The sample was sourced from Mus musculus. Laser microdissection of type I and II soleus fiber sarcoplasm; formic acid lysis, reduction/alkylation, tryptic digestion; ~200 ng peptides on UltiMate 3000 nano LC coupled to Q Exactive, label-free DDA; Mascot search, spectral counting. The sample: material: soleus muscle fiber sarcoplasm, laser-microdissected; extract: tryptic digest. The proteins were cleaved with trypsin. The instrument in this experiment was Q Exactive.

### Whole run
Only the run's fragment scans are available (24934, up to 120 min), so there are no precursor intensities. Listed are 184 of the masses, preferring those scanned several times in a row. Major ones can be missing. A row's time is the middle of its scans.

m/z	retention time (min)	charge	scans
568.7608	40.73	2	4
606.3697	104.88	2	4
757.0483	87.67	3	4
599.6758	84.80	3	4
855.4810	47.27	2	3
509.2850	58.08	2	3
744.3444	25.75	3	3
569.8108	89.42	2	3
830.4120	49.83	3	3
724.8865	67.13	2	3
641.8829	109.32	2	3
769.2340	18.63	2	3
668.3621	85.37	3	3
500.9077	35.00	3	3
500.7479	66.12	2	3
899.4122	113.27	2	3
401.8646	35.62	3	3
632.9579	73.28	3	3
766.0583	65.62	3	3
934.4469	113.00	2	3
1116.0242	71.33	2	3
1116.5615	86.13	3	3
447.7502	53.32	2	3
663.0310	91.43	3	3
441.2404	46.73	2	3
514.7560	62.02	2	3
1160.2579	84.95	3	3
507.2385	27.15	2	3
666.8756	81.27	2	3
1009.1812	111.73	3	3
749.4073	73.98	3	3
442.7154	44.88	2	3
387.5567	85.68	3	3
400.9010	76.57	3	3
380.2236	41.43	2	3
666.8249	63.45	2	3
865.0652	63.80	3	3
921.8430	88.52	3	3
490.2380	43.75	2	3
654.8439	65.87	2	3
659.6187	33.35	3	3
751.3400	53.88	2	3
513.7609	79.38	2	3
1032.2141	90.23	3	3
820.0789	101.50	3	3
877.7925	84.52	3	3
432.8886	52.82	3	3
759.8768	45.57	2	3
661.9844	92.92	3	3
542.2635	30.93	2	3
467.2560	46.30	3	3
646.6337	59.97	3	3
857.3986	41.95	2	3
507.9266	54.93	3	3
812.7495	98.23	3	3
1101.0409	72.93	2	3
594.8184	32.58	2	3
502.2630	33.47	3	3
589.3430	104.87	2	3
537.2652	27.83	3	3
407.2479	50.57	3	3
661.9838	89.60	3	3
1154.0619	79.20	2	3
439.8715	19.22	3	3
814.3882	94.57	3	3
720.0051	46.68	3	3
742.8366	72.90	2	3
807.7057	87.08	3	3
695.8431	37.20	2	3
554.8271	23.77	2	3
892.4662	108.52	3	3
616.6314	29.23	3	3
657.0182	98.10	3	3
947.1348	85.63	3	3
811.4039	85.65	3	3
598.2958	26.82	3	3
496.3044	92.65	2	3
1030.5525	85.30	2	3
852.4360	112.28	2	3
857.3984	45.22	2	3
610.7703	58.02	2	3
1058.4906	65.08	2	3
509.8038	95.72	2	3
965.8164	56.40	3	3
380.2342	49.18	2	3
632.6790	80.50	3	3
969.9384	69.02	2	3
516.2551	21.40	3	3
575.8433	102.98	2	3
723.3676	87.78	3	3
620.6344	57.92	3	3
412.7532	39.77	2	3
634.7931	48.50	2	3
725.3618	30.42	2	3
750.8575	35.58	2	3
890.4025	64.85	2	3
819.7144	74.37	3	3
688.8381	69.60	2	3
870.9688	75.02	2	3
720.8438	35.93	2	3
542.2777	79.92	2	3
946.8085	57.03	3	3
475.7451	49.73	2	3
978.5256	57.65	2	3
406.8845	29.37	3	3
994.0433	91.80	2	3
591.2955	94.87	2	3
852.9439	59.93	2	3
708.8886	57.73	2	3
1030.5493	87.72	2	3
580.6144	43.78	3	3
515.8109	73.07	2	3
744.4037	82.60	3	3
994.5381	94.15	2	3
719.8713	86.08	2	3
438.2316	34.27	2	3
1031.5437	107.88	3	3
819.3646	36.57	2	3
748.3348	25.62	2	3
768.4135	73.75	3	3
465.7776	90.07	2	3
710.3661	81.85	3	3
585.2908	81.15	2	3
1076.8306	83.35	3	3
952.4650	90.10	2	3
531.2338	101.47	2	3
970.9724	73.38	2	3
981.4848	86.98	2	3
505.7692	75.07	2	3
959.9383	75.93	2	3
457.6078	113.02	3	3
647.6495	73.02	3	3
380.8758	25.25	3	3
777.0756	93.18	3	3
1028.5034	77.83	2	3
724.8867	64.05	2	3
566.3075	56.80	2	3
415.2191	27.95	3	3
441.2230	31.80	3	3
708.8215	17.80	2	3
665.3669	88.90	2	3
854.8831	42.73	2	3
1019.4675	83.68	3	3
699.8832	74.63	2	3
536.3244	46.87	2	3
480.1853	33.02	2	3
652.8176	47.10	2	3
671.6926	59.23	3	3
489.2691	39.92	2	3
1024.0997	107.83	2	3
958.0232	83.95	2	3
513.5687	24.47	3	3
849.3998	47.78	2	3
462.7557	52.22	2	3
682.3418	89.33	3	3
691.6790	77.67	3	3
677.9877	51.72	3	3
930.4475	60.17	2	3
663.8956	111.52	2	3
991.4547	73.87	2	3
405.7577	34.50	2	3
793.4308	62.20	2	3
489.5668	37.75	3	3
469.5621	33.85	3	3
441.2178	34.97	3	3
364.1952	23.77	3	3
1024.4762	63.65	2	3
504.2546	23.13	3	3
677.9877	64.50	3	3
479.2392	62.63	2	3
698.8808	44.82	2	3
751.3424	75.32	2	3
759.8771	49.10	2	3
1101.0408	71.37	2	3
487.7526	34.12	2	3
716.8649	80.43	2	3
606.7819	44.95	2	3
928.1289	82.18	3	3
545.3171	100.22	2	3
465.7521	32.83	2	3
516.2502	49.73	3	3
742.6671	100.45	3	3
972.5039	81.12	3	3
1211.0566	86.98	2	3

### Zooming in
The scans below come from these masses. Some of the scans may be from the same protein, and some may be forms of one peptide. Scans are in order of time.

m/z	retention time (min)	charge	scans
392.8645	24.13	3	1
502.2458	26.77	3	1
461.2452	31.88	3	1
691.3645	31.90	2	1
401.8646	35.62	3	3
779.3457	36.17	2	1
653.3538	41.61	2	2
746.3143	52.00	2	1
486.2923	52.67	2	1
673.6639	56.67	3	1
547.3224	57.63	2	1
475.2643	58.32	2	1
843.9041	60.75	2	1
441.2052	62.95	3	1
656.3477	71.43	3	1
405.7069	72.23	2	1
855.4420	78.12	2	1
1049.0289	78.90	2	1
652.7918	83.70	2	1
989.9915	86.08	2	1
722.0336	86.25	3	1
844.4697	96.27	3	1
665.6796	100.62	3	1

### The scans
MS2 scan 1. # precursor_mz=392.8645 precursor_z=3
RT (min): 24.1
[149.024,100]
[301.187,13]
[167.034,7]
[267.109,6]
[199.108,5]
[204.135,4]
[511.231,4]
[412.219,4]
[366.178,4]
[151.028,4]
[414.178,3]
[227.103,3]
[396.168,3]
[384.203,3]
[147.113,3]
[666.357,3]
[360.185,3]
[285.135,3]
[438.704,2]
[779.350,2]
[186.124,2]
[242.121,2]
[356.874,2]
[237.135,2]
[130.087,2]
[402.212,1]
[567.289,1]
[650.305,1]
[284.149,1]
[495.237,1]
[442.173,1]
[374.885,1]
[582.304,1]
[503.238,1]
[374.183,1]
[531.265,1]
Peak identities: 147.113 y1 +K, 204.135 y2 +G, 301.187 y3 +P, 567.289 y5 +HE, 284.149 y5++, 666.357 y6 +V, 402.212 y7++ +H, 227.103 b2 +PE, 511.231 b4 +FH, 374.183 b6++ +VH, 438.704 b7++ +E, 130.087 y1-NH3, 186.124 y2-H2O, 412.219 y4-H2O, 531.265 y9-H2O++, 199.108 a2, 366.178 int(VHE), 384.203 int(FHV), 396.168 int(EFH-H2O), 414.178 int(EFH), 503.238 int(HVHE)
First choice: PEFHVHEPGK [0.99]
Source protein: Titin (Ttn, A2ASS6)

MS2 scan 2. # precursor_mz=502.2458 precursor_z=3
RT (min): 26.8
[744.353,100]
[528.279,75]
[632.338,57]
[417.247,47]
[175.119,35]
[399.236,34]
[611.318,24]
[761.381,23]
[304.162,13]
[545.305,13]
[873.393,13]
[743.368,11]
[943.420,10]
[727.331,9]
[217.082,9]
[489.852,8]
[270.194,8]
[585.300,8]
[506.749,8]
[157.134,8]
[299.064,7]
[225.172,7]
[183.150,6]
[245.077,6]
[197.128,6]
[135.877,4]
Peak identities: 175.119 y1 +R, 304.162 y2 +E, 417.247 y3 +L, 545.305 y4 +Q, 632.338 y5 +S, 761.381 y6 +E, 270.194 b2 +RL, 399.236 b3 +E, 528.279 b4 +E, 744.353 b6 +TD, 873.393 b7 +E, 743.368 y6-H2O, 611.318 b5-H2O, 727.331 b6-NH3, 217.082 int(TD), 245.077 int(DE)
First choice: RLEETDESQLER [0.99]
Source protein: Titin (Ttn, A2ASS6)

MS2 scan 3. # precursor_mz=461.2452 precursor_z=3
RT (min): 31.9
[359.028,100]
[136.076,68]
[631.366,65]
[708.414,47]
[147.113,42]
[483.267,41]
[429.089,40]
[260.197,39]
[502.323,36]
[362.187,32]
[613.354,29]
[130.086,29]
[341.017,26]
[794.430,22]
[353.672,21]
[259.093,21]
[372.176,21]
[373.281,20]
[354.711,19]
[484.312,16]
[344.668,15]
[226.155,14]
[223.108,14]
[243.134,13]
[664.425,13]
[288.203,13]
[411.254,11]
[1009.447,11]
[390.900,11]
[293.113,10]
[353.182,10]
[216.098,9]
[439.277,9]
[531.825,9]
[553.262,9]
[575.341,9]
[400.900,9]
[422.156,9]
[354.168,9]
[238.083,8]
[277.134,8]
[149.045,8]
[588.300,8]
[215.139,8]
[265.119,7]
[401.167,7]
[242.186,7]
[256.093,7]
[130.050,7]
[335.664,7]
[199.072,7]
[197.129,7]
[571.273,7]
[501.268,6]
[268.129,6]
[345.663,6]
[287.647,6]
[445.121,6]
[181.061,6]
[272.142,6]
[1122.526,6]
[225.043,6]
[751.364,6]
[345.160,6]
Peak identities: 147.113 y1 +K, 260.197 y2 +L, 373.281 y3 +L, 502.323 y4 +E, 631.366 y5 +E, 794.430 y6 +Y, 501.268 b4, 588.300 b5 +S, 751.364 b6 +Y, 1009.447 b8 +EE, 1122.526 b9 +L, 130.086 y1-NH3, 242.186 y2-H2O, 484.312 y4-H2O, 613.354 y5-H2O, 571.273 b5-NH3, 354.168 int(EEL-H2O), 372.176 int(EEL), 422.156 int(YEE), 136.076 imm(Y)
First choice: KKDESYEELLK [0.99]
Source protein: Titin (Ttn, A2ASS6)

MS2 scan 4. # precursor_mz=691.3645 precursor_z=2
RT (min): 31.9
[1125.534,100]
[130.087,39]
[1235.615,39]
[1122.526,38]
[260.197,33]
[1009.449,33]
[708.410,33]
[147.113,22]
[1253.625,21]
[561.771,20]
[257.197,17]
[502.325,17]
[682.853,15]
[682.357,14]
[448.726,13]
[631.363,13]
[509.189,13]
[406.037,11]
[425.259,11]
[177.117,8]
The same neutral mass as scan 3, at another charge and at about the same time. The peaks in common include scan 3's b8, b9, y1, y2, y4 and y5.
Peak identities: 147.113 y1 +K, 260.197 y2 +L, 502.325 y4 +EL, 631.363 y5 +E, 1125.534 y9, 1253.625 y10 +K, 257.197 b2 +KK, 1009.449 b8, 1122.526 b9 +L, 561.771 b9++, 1235.615 b10 +L, 130.087 y1-NH3, 682.357 parent-H2O++, 682.853 parent-NH3++, 509.189 int(ESYE)
First choice: KKDESYEELLK [0.99]
Source protein: Titin (Ttn, A2ASS6)

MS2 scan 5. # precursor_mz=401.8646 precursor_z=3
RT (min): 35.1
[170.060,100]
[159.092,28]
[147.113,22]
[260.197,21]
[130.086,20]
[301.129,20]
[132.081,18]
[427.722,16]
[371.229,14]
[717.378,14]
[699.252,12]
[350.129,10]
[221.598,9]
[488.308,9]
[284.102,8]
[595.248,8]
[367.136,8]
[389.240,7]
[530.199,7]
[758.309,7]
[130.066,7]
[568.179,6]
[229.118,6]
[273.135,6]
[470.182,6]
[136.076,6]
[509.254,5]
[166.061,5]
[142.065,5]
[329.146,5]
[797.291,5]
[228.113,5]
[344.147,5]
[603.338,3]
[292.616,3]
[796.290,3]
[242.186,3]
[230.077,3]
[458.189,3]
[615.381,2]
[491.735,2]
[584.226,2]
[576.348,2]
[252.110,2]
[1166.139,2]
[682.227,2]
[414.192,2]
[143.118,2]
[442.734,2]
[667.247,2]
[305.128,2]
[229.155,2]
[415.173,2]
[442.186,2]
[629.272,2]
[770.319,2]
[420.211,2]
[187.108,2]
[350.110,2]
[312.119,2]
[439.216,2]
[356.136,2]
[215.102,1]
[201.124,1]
Peak identities: 147.113 y1 +K, 260.197 y2 +L, 389.240 y3 +E, 488.308 y4 +V, 603.338 y5 +D, 717.378 y6 +N, 427.722 y7++ +H, 509.254 y8++ +Y, 301.129 b4++, 130.086 y1-NH3, 242.186 y2-H2O, 371.229 y3-H2O, 584.226 b4-NH3, 292.616 b4-NH3++, 699.252 b5-NH3, 350.129 b5-NH3++, 187.108 int(DV-CO), 201.124 int(VE-CO), 215.102 int(DV), 229.118 int(VE), 230.077 int(ND), 252.110 int(HN), 329.146 int(NDV), 344.147 int(DVE), 367.136 int(HND), 415.173 int(YHN), 458.189 int(NDVE), 530.199 int(YHND), 136.076 imm(Y), 159.092 imm(W)
First choice: WYHNDVELK [0.99]
Source protein: Titin (Ttn, A2ASS6)

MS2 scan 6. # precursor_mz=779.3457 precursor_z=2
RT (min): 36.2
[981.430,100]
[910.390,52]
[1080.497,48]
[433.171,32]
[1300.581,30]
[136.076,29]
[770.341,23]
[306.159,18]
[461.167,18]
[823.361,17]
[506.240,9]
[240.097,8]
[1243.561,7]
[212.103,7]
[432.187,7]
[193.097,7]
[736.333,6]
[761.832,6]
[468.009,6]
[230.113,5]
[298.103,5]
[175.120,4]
Peak identities: 175.120 y1 +R, 306.159 y2 +M, 506.240 y4 +AE, 736.333 y6 +TE, 823.361 y7 +S, 910.390 y8 +S, 981.430 y9 +A, 1080.497 y10 +V, 1243.561 y11 +Y, 1300.581 y12 +G, 240.097 b2-H2O, 298.103 b3-NH3, 461.167 b4-NH3, 230.113 a2, 770.341 parent-H2O++, 136.076 imm(Y)
First choice: QEGYVASSTEAEMR [0.99]
Source protein: Titin (Ttn, A2ASS6)

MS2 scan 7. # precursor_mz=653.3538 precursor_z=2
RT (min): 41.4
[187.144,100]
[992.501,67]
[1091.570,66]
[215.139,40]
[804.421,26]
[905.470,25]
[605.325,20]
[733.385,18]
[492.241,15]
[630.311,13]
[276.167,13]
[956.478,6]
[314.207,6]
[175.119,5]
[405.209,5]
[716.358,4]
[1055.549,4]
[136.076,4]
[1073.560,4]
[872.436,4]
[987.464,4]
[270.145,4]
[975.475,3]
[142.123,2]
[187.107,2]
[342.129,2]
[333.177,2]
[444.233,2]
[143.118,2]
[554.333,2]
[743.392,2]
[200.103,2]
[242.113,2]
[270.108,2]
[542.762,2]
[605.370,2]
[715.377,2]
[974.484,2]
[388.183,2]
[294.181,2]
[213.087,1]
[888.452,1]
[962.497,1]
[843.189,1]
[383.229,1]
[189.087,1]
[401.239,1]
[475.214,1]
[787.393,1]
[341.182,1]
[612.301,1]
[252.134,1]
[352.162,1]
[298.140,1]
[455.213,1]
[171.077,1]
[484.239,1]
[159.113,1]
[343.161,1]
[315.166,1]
Peak identities: 175.119 y1 +R, 276.167 y2 +T, 405.209 y3 +E, 492.241 y4 +S, 605.325 y5 +I, 733.385 y6 +Q, 804.421 y7 +A, 905.470 y8 +T, 992.501 y9 +S, 1091.570 y10 +V, 215.139 b2 +TI, 314.207 b3 +V, 401.239 b4 +S, 388.183 y3-NH3, 475.214 y4-NH3, 715.377 y6-H2O, 716.358 y6-NH3, 787.393 y7-NH3, 444.233 y8-H2O++, 974.484 y9-H2O, 975.475 y9-NH3, 1073.560 y10-H2O, 383.229 b4-H2O, 187.144 a2, 159.113 int(VS-CO), 171.077 int(ST-H2O), 187.107 int(VS), 189.087 int(ST), 200.103 int(AQ)
First choice: TIVSTAQISETR [0.99]
Source protein: Titin (Ttn, A2ASS6)

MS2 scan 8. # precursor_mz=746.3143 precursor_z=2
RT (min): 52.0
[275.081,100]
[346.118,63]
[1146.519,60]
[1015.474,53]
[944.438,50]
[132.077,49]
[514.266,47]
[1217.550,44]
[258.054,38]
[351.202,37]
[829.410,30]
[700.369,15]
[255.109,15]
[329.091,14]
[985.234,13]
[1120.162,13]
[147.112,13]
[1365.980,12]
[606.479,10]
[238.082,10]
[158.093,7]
Peak identities: 147.112 y1 +K, 351.202 y3 +GF, 514.266 y4 +Y, 700.369 y6 +SV, 829.410 y7 +E, 944.438 y8 +D, 1015.474 y9 +A, 1146.519 y10 +M, 1217.550 y11 +A, 275.081 b2 +NC[Carbamidomethyl], 346.118 b3 +A, 258.054 b2-NH3, 329.091 b3-NH3
First choice: NC[Carbamidomethyl]AMADESVYGFK [0.99]
Source protein: Titin (Ttn, A2ASS6)

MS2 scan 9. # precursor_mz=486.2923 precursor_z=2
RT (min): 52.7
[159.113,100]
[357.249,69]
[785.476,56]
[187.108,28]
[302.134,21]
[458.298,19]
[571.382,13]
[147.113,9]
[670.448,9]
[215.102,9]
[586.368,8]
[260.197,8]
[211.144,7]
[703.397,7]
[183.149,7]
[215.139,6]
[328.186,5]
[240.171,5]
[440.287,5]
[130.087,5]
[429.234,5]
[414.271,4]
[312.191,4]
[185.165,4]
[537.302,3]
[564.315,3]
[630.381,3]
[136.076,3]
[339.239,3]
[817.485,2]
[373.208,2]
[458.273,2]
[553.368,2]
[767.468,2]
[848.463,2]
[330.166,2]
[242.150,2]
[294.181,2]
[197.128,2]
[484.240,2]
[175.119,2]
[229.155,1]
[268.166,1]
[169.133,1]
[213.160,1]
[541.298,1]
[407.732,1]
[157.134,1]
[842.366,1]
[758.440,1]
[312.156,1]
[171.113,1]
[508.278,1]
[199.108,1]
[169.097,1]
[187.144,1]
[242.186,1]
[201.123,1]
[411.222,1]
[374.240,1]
Peak identities: 147.113 y1 +K, 260.197 y2 +L, 357.249 y3 +P, 458.298 y4 +T, 571.382 y5 +I, 670.448 y6 +V, 785.476 y7 +D, 187.108 b2 +SV, 302.134 b3 +D, 130.087 y1-NH3, 242.186 y2-H2O, 339.239 y3-H2O, 440.287 y4-H2O, 553.368 y5-H2O, 767.468 y7-H2O, 169.097 b2-H2O, 159.113 a2, 171.113 int(TP-CO), 183.149 int(PL-CO), 185.165 int(VI-CO), 187.144 int(IT-CO), 197.128 int(IT-H2O), 199.108 int(TP), 211.144 int(PL), 213.160 int(VI), 215.102 int(VD), 215.139 int(IT), 294.181 int(ITP-H2O), 312.191 int(ITP), 328.186 int(DVI), 429.234 int(DVIT)
First choice: SVDVITPLK [0.99]
Source protein: Titin (Ttn, A2ASS6)

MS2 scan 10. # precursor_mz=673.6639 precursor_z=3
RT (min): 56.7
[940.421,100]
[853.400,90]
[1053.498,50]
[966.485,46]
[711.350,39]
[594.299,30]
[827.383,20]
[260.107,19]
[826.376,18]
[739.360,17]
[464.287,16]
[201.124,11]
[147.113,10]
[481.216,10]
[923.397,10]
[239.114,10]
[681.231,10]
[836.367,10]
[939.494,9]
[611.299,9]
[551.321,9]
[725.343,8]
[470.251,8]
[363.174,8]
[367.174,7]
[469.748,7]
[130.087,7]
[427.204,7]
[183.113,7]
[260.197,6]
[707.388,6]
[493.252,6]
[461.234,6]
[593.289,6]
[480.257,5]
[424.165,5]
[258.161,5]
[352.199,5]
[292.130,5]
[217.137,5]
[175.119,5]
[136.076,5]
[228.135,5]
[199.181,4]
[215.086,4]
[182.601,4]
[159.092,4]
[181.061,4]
Peak identities: 147.113 y1 +K, 260.197 y2 +I, 464.287 y4 +GF, 551.321 y5 +S, 711.350 y6 +C[Carbamidomethyl], 826.376 y7 +D, 940.421 y8 +N, 1053.498 y9 +I, 260.107 b3 +GAM, 611.299 b6 +ITH, 739.360 b7 +Q, 853.400 b8 +N, 427.204 b8++, 966.485 b9 +I, 130.087 y1-NH3, 923.397 y8-NH3, 593.289 b6-H2O, 836.367 b8-NH3, 228.135 int(NI), 239.114 int(TH), 292.130 int(SGF), 352.199 int(ITH), 367.174 int(THQ), 480.257 int(ITHQ), 481.216 int(THQN), 493.252 int(HQNI)
First choice: GAMITHQNIINDC[Carbamidomethyl]SGFIK [0.99]
Source protein: Long-chain-fatty-acid--CoA ligase 1 (Acsl1, P41216)

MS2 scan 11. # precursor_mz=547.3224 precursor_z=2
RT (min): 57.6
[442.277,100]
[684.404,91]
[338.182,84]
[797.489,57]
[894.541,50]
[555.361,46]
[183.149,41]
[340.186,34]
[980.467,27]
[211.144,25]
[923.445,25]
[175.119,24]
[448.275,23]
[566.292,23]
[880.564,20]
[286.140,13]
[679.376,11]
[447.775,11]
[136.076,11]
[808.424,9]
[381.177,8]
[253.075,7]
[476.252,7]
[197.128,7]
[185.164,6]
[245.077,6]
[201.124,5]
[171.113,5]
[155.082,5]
Peak identities: 175.119 y1 +R, 442.277 y4 +PVA, 555.361 y5 +I, 684.404 y6 +E, 797.489 y7 +L, 894.541 y8 +P, 447.775 y8++, 171.113 int(VA), 183.149 int(PL-CO), 197.128 int(PV), 211.144 int(PL), 340.186 int(PLE)
First choice: AGAPLEIPVAR [0.99]
Source protein: Striated muscle-specific serine/threonine-protein kinase (Speg, Q62407)

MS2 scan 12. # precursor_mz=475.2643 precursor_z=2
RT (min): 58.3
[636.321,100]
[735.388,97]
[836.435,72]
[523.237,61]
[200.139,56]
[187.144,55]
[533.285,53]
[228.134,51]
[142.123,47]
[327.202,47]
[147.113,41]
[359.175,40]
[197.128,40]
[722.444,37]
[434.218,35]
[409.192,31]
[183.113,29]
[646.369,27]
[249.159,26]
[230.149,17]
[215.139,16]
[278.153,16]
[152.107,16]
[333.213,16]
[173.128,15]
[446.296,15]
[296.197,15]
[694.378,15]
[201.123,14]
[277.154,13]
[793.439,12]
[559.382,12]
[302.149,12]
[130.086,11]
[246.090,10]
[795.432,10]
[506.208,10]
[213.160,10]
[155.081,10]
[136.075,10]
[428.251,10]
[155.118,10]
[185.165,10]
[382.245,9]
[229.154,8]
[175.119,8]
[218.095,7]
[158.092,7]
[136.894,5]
Peak identities: 147.113 y1 +K, 278.153 y2 +M, 409.192 y3 +M, 523.237 y4 +N, 636.321 y5 +L, 735.388 y6 +V, 836.435 y7 +T, 215.139 b2 +LT, 130.086 y1-NH3, 506.208 y4-NH3, 197.128 b2-H2O, 296.197 b3-H2O, 187.144 a2, 173.128 int(TV-CO), 183.113 int(TV-H2O), 185.165 int(VL-CO), 201.123 int(TV), 213.160 int(VL), 218.095 int(NM-CO), 246.090 int(NM), 327.202 int(VLN), 359.175 int(LNM), 428.251 int(TVLN)
First choice: LTVLNMMK [0.99]
Source protein: Titin (Ttn, A2ASS6)
Probably mixed in: NLYIISVK (2+), giving 228.134 b2, 333.213 y3, 446.296 y4, 559.382 y5, 722.444 y6

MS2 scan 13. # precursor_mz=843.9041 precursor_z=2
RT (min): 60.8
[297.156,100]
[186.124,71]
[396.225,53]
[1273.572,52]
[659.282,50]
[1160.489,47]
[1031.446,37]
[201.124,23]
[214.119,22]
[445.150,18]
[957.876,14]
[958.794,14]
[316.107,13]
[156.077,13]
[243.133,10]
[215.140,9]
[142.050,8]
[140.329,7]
Peak identities: 156.077 y1 +H, 316.107 y2 +C[Carbamidomethyl], 445.150 y3 +E, 659.282 y5 +TL, 1031.446 y9, 1160.489 y10 +E, 1273.572 y11 +I, 214.119 b2 +NV, 297.156 b3-H2O, 396.225 b4-H2O, 186.124 a2, 201.124 int(VT), 215.140 int(TL), 243.133 int(IE)
First choice: NVTVIEGESVTLEC[Carbamidomethyl]H [0.99]
Source protein: Titin (Ttn, A2ASS6)

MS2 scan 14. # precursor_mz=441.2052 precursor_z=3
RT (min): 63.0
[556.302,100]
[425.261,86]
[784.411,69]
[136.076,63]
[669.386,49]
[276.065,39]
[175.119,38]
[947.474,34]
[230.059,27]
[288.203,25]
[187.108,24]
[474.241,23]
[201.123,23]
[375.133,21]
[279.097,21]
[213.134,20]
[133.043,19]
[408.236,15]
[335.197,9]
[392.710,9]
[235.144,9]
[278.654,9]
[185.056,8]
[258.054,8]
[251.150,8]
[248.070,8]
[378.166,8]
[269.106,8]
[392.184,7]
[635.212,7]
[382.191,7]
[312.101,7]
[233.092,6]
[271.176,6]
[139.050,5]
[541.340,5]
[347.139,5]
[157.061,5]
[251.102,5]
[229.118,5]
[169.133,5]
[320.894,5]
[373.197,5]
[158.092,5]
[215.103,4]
Peak identities: 175.119 y1 +R, 288.203 y2 +L, 425.261 y3 +H, 213.134 y3++, 556.302 y4 +M, 278.654 y4++, 669.386 y5 +I, 335.197 y5++, 784.411 y6 +D, 392.710 y6++, 947.474 y7 +Y, 474.241 y7++, 276.065 b2 +C[Carbamidomethyl]D, 375.133 b3 +V, 158.092 y1-NH3, 271.176 y2-NH3, 408.236 y3-NH3, 258.054 b2-H2O, 635.212 b5-H2O, 133.043 a1, 248.070 a2, 347.139 a3, 187.108 int(DV-CO), 201.123 int(DI-CO), 215.103 int(DV), 229.118 int(DI), 251.102 int(YD-CO), 251.150 int(HL), 269.106 int(MH), 279.097 int(YD), 378.166 int(DVY), 382.191 int(IMH), 392.184 int(YDI), 136.076 imm(Y)
First choice: C[Carbamidomethyl]DVYDIMHLR [0.99]
Source protein: NADH dehydrogenase [ubiquinone] 1 alpha subcomplex subunit 9, mitochondrial (Ndufa9, Q9DC69)

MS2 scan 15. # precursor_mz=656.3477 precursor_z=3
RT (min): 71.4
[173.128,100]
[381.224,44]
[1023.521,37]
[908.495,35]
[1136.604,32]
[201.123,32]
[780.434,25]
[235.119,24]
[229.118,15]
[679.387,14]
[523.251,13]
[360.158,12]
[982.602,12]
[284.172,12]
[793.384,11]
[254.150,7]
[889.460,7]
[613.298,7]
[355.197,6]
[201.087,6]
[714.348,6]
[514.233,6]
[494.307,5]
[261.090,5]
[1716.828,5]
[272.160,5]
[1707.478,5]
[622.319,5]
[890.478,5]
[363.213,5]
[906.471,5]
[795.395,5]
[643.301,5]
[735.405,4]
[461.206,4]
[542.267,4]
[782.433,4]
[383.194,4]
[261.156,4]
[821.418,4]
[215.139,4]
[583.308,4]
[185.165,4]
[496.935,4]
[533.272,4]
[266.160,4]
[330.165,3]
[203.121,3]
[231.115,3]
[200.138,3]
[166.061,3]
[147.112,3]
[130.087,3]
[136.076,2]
Peak identities: 147.112 y1 +K, 284.172 y2 +H, 381.224 y3 +P, 494.307 y4 +L, 679.387 y6 +GQ, 780.434 y7 +T, 908.495 y9 +GA, 1023.521 y10 +D, 1136.604 y11 +I, 201.123 b2 +SI, 272.160 b3 +A, 130.087 y1-NH3, 266.160 y2-H2O, 363.213 y3-H2O, 890.478 y9-H2O, 254.150 b3-H2O, 355.197 b4-H2O, 583.308 b6-H2O, 714.348 b7-H2O, 173.128 a2, 203.121 int(MV-CO), 229.118 int(VE), 231.115 int(MV), 235.119 int(PH), 261.090 int(EM), 330.165 int(TVE), 360.158 int(VEM), 461.206 int(TVEM)
First choice: SIATVEMVIDGATGQLPHK [0.99]
Source protein: Titin (Ttn, A2ASS6)

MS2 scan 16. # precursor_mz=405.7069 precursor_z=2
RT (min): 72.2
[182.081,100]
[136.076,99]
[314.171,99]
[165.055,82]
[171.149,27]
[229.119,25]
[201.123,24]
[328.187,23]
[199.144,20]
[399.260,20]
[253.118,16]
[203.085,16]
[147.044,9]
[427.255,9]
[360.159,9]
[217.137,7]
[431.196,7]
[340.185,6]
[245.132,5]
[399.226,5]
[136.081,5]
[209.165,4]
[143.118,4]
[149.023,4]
Peak identities: 182.081 y1 +Y, 253.118 y2 +A, 199.144 b2 +VV, 314.171 b3 +D, 427.255 b4 +L, 171.149 a2, 399.260 a4, 201.123 int(DL-CO), 203.085 int(MA), 217.137 int(LM-CO), 229.119 int(DL), 245.132 int(LM), 328.187 int(VDL), 360.159 int(DLM), 431.196 int(DLMA), 136.076 imm(Y)
First choice: VVDLMAY [0.98]
Source protein: Glyceraldehyde-3-phosphate dehydrogenase (Gapdh, P16858)

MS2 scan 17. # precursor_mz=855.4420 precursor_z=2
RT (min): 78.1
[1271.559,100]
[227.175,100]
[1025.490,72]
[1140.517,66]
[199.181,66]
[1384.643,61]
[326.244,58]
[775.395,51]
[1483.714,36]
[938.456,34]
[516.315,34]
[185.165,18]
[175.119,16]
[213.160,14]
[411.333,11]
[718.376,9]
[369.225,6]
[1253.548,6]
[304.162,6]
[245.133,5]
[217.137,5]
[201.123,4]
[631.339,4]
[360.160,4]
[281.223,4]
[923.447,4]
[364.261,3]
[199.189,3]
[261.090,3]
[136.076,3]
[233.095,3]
Peak identities: 175.119 y1 +R, 304.162 y2 +E, 516.315 y4 +LV, 631.339 y5 +D, 718.376 y6 +S, 775.395 y7 +G, 938.456 y8 +Y, 1025.490 y9 +S, 1140.517 y10 +D, 1271.559 y11 +M, 1384.643 y12 +I, 1483.714 y13 +V, 227.175 b2 +II, 326.244 b3 +V, 1253.548 y11-H2O, 199.181 a2, 185.165 int(IV-CO), 213.160 int(IV), 217.137 int(IM-CO), 245.133 int(IM), 360.160 int(IMD), 136.076 imm(Y)
First choice: IIVIMDSYGSDLVER [0.99]
Source protein: Long-chain-fatty-acid--CoA ligase 1 (Acsl1, P41216)

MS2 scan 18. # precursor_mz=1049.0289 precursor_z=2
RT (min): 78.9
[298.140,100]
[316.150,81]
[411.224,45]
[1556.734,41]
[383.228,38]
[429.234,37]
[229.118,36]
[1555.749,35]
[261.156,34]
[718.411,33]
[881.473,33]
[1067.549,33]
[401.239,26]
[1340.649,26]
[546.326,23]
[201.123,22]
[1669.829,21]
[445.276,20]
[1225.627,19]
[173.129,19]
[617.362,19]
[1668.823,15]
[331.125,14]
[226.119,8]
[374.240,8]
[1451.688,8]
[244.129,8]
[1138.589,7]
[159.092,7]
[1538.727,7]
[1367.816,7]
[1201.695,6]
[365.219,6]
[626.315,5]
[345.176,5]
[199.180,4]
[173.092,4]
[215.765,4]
Peak identities: 261.156 y2 +NK, 374.240 y3 +I, 445.276 y4 +A, 546.326 y5 +T, 617.362 y6 +A, 718.411 y7 +T, 881.473 y8 +Y, 1067.549 y9 +W, 1138.589 y10 +A, 1225.627 y11 +S, 1340.649 y12 +D, 1555.749 y14 +SQ, 1668.823 y15 +I, 229.118 b2 +ID, 316.150 b3 +S, 429.234 b4 +I, 244.129 y2-NH3, 1451.688 y13-NH3, 298.140 b3-H2O, 411.224 b4-H2O, 201.123 a2, 401.239 a4, 173.092 int(TA), 331.125 int(SQD), 345.176 int(TATA), 159.092 imm(W), 1669.829 y15 13C
First choice: IDSIISQDSAWYTATAINK [0.99]
Source protein: Titin (Ttn, A2ASS6)

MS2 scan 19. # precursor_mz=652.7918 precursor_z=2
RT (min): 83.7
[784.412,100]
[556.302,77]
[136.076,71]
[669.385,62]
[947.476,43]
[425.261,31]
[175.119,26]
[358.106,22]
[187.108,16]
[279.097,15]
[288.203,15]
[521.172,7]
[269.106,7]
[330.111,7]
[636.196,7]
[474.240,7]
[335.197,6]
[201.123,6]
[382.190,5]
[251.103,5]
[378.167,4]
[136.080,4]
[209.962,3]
Relative to scan 14, this peptide measures about 17.02 Da lighter. Recurring here: scan 14's y2, y3, y4, y5, y5++, y6, y7 and y7++. Shifted by that mass: scan 14's b3 to 358.106.
Peak identities: 175.119 y1 +R, 288.203 y2 +L, 425.261 y3 +H, 556.302 y4 +M, 669.385 y5 +I, 335.197 y5++, 784.412 y6 +D, 947.476 y7 +Y, 474.240 y7++, 358.106 b3 +C[Pyro-carbamidomethyl]DV, 521.172 b4 +Y, 636.196 b5 +D, 330.111 a3, 251.103 int(YD-CO), 269.106 int(MH), 279.097 int(YD), 378.167 int(DVY), 382.190 int(IMH), 136.076 imm(Y)
First choice: C[Pyro-carbamidomethyl]DVYDIMHLR [0.70]; anything else [0.30]
Source protein: NADH dehydrogenase [ubiquinone] 1 alpha subcomplex subunit 9, mitochondrial (Ndufa9, Q9DC69), if the peptide is right

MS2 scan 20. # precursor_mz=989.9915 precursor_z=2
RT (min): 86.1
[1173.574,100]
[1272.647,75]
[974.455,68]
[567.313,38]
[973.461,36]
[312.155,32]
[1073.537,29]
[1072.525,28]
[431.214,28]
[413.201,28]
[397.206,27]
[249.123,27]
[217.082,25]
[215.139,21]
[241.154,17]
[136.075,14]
Peak identities: 397.206 y3 +SYK, 567.313 y5 +GI, 973.461 y8 +NYE, 1072.525 y9 +V, 1173.574 y10 +T, 1272.647 y11 +V, 217.082 b2 +DT, 431.214 b4 +IT, 312.155 b3-H2O, 413.201 b4-H2O, 215.139 int(TI), 249.123 int(TF), 136.075 imm(Y), 1073.537 y9 13C
First choice: DTITFEVTVNYEGISYK [0.90]
Source protein: Titin (Ttn, A2ASS6)

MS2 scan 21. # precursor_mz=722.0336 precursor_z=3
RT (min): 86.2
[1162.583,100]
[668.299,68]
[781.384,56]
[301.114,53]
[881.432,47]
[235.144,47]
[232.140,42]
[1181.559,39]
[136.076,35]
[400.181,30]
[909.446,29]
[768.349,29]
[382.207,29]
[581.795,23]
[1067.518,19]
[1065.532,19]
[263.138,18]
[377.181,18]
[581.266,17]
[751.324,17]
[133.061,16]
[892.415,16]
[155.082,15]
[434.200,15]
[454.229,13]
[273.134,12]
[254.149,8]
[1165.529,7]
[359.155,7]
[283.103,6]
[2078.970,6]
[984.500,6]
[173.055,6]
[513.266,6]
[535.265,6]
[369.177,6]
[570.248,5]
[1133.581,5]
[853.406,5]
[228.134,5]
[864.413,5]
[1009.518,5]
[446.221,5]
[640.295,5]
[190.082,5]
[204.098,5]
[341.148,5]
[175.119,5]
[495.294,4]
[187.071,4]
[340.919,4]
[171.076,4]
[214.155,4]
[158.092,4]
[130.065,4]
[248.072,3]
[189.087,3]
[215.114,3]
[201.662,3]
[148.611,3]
Peak identities: 175.119 y1 +R, 232.140 y2 +G, 434.200 y4 +SD, 581.266 y5 +F, 668.299 y6 +S, 781.384 y7 +I, 909.446 y8 +Q, 1065.532 y10 +GV, 1162.583 y11 +P, 581.795 y11++, 173.055 b2 +DG, 301.114 b3 +Q, 400.181 b4 +V, 513.266 b5 +I, 158.092 y1-NH3, 215.114 y2-NH3, 892.415 y8-NH3, 446.221 y8-H2O++, 283.103 b3-H2O, 984.500 b10-H2O, 155.082 int(PG), 171.076 int(ST-H2O), 189.087 int(ST), 228.134 int(QV), 254.149 int(PGV), 382.207 int(PGVQ), 495.294 int(PGVQI)
First choice: DGQVISTSTLPGVQISFSDGR [0.99]
Source protein: Titin (Ttn, A2ASS6)

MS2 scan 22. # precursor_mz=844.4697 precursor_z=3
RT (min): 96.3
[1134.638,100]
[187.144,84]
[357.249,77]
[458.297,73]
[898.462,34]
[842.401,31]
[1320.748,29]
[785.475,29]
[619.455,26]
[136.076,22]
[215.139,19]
Compared with scan 9, the neutral mass is about 1559.82 Da heavier. Recurring here: scan 9's y3, y4 and y7.
Peak identities: 357.249 y3 +PLK, 458.297 y4 +T, 785.475 y7 +DVI, 1134.638 y10 +YSV, 1320.748 y12 +SV, 215.139 b2 +TI, 187.144 a2, 136.076 imm(Y)
First choice: TIPALGLSTSGNVSVYSVDVITPLK [0.90]
Source protein: Titin (Ttn, A2ASS6)

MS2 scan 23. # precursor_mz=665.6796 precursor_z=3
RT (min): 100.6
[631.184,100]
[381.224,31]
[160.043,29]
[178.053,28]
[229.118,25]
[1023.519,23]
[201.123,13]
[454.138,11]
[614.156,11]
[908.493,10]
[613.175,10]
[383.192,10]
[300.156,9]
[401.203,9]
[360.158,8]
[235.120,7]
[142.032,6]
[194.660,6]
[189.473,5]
Peak identities: 381.224 y3 +PHK, 908.493 y9, 1023.519 y10 +D, 229.118 b2 +[Formyl]-SI, 300.156 b3 +A, 401.203 b4 +T, 383.192 b4-H2O, 201.123 a2, 360.158 int(VEM)
First choice: [Formyl]-SIATVEMVIDGATGQLPHK [0.30]; S[Formyl]IATVEMVIDGATGQLPHK [0.05]; anything else [0.65]
These differ only in where the modification sits.
Source protein: Titin (Ttn, A2ASS6), if the peptide is right

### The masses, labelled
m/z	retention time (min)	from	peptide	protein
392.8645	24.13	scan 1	PEFHVHEPGK	Ttn
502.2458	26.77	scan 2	RLEETDESQLER	Ttn
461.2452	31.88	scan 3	KKDESYEELLK	Ttn
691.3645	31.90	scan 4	KKDESYEELLK	Ttn
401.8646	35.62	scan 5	WYHNDVELK	Ttn
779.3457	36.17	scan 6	QEGYVASSTEAEMR	Ttn
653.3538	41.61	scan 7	TIVSTAQISETR	Ttn
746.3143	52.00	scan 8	NC[Carbamidomethyl]AMADESVYGFK	Ttn
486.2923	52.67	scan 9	SVDVITPLK	Ttn
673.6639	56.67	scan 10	GAMITHQNIINDC[Carbamidomethyl]SGFIK	Acsl1
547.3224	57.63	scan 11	AGAPLEIPVAR	Speg
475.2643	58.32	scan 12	LTVLNMMK	Ttn
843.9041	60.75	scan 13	NVTVIEGESVTLEC[Carbamidomethyl]H	Ttn
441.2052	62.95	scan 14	C[Carbamidomethyl]DVYDIMHLR	Ndufa9
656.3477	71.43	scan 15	SIATVEMVIDGATGQLPHK	Ttn
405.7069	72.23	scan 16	VVDLMAY	Gapdh
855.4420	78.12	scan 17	IIVIMDSYGSDLVER	Acsl1
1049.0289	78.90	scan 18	IDSIISQDSAWYTATAINK	Ttn
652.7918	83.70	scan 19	C[Pyro-carbamidomethyl]DVYDIMHLR (uncertain)	Ndufa9, if the peptide is right
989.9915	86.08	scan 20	DTITFEVTVNYEGISYK	Ttn
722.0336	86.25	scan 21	DGQVISTSTLPGVQISFSDGR	Ttn
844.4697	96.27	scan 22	TIPALGLSTSGNVSVYSVDVITPLK	Ttn
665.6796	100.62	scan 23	[Formyl]-SIATVEMVIDGATGQLPHK (only a guess)	Ttn, if the peptide is right

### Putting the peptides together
- Scans 1, 2, 3, 4, 5, 6, 7, 8, 9, 12, 13, 15, 18, 20, 21 and 22: 15 peptides of Titin (Ttn, A2ASS6). These scans cover residues 42-62, 206-217, 233-251, 346-359, 954-968, 1448-1459, 1623-1641, 1953-1962, 2028-2038, 2305-2313, 2434-2458, 2595-2602, 2774-2786 and 2990-3006 of its 35213 residues. Scan 23 may belong here too.
- Scans 10 and 17: 2 peptides of Long-chain-fatty-acid--CoA ligase 1 (Acsl1, P41216). These scans cover residues 224-238 and 286-303 of its 699 residues.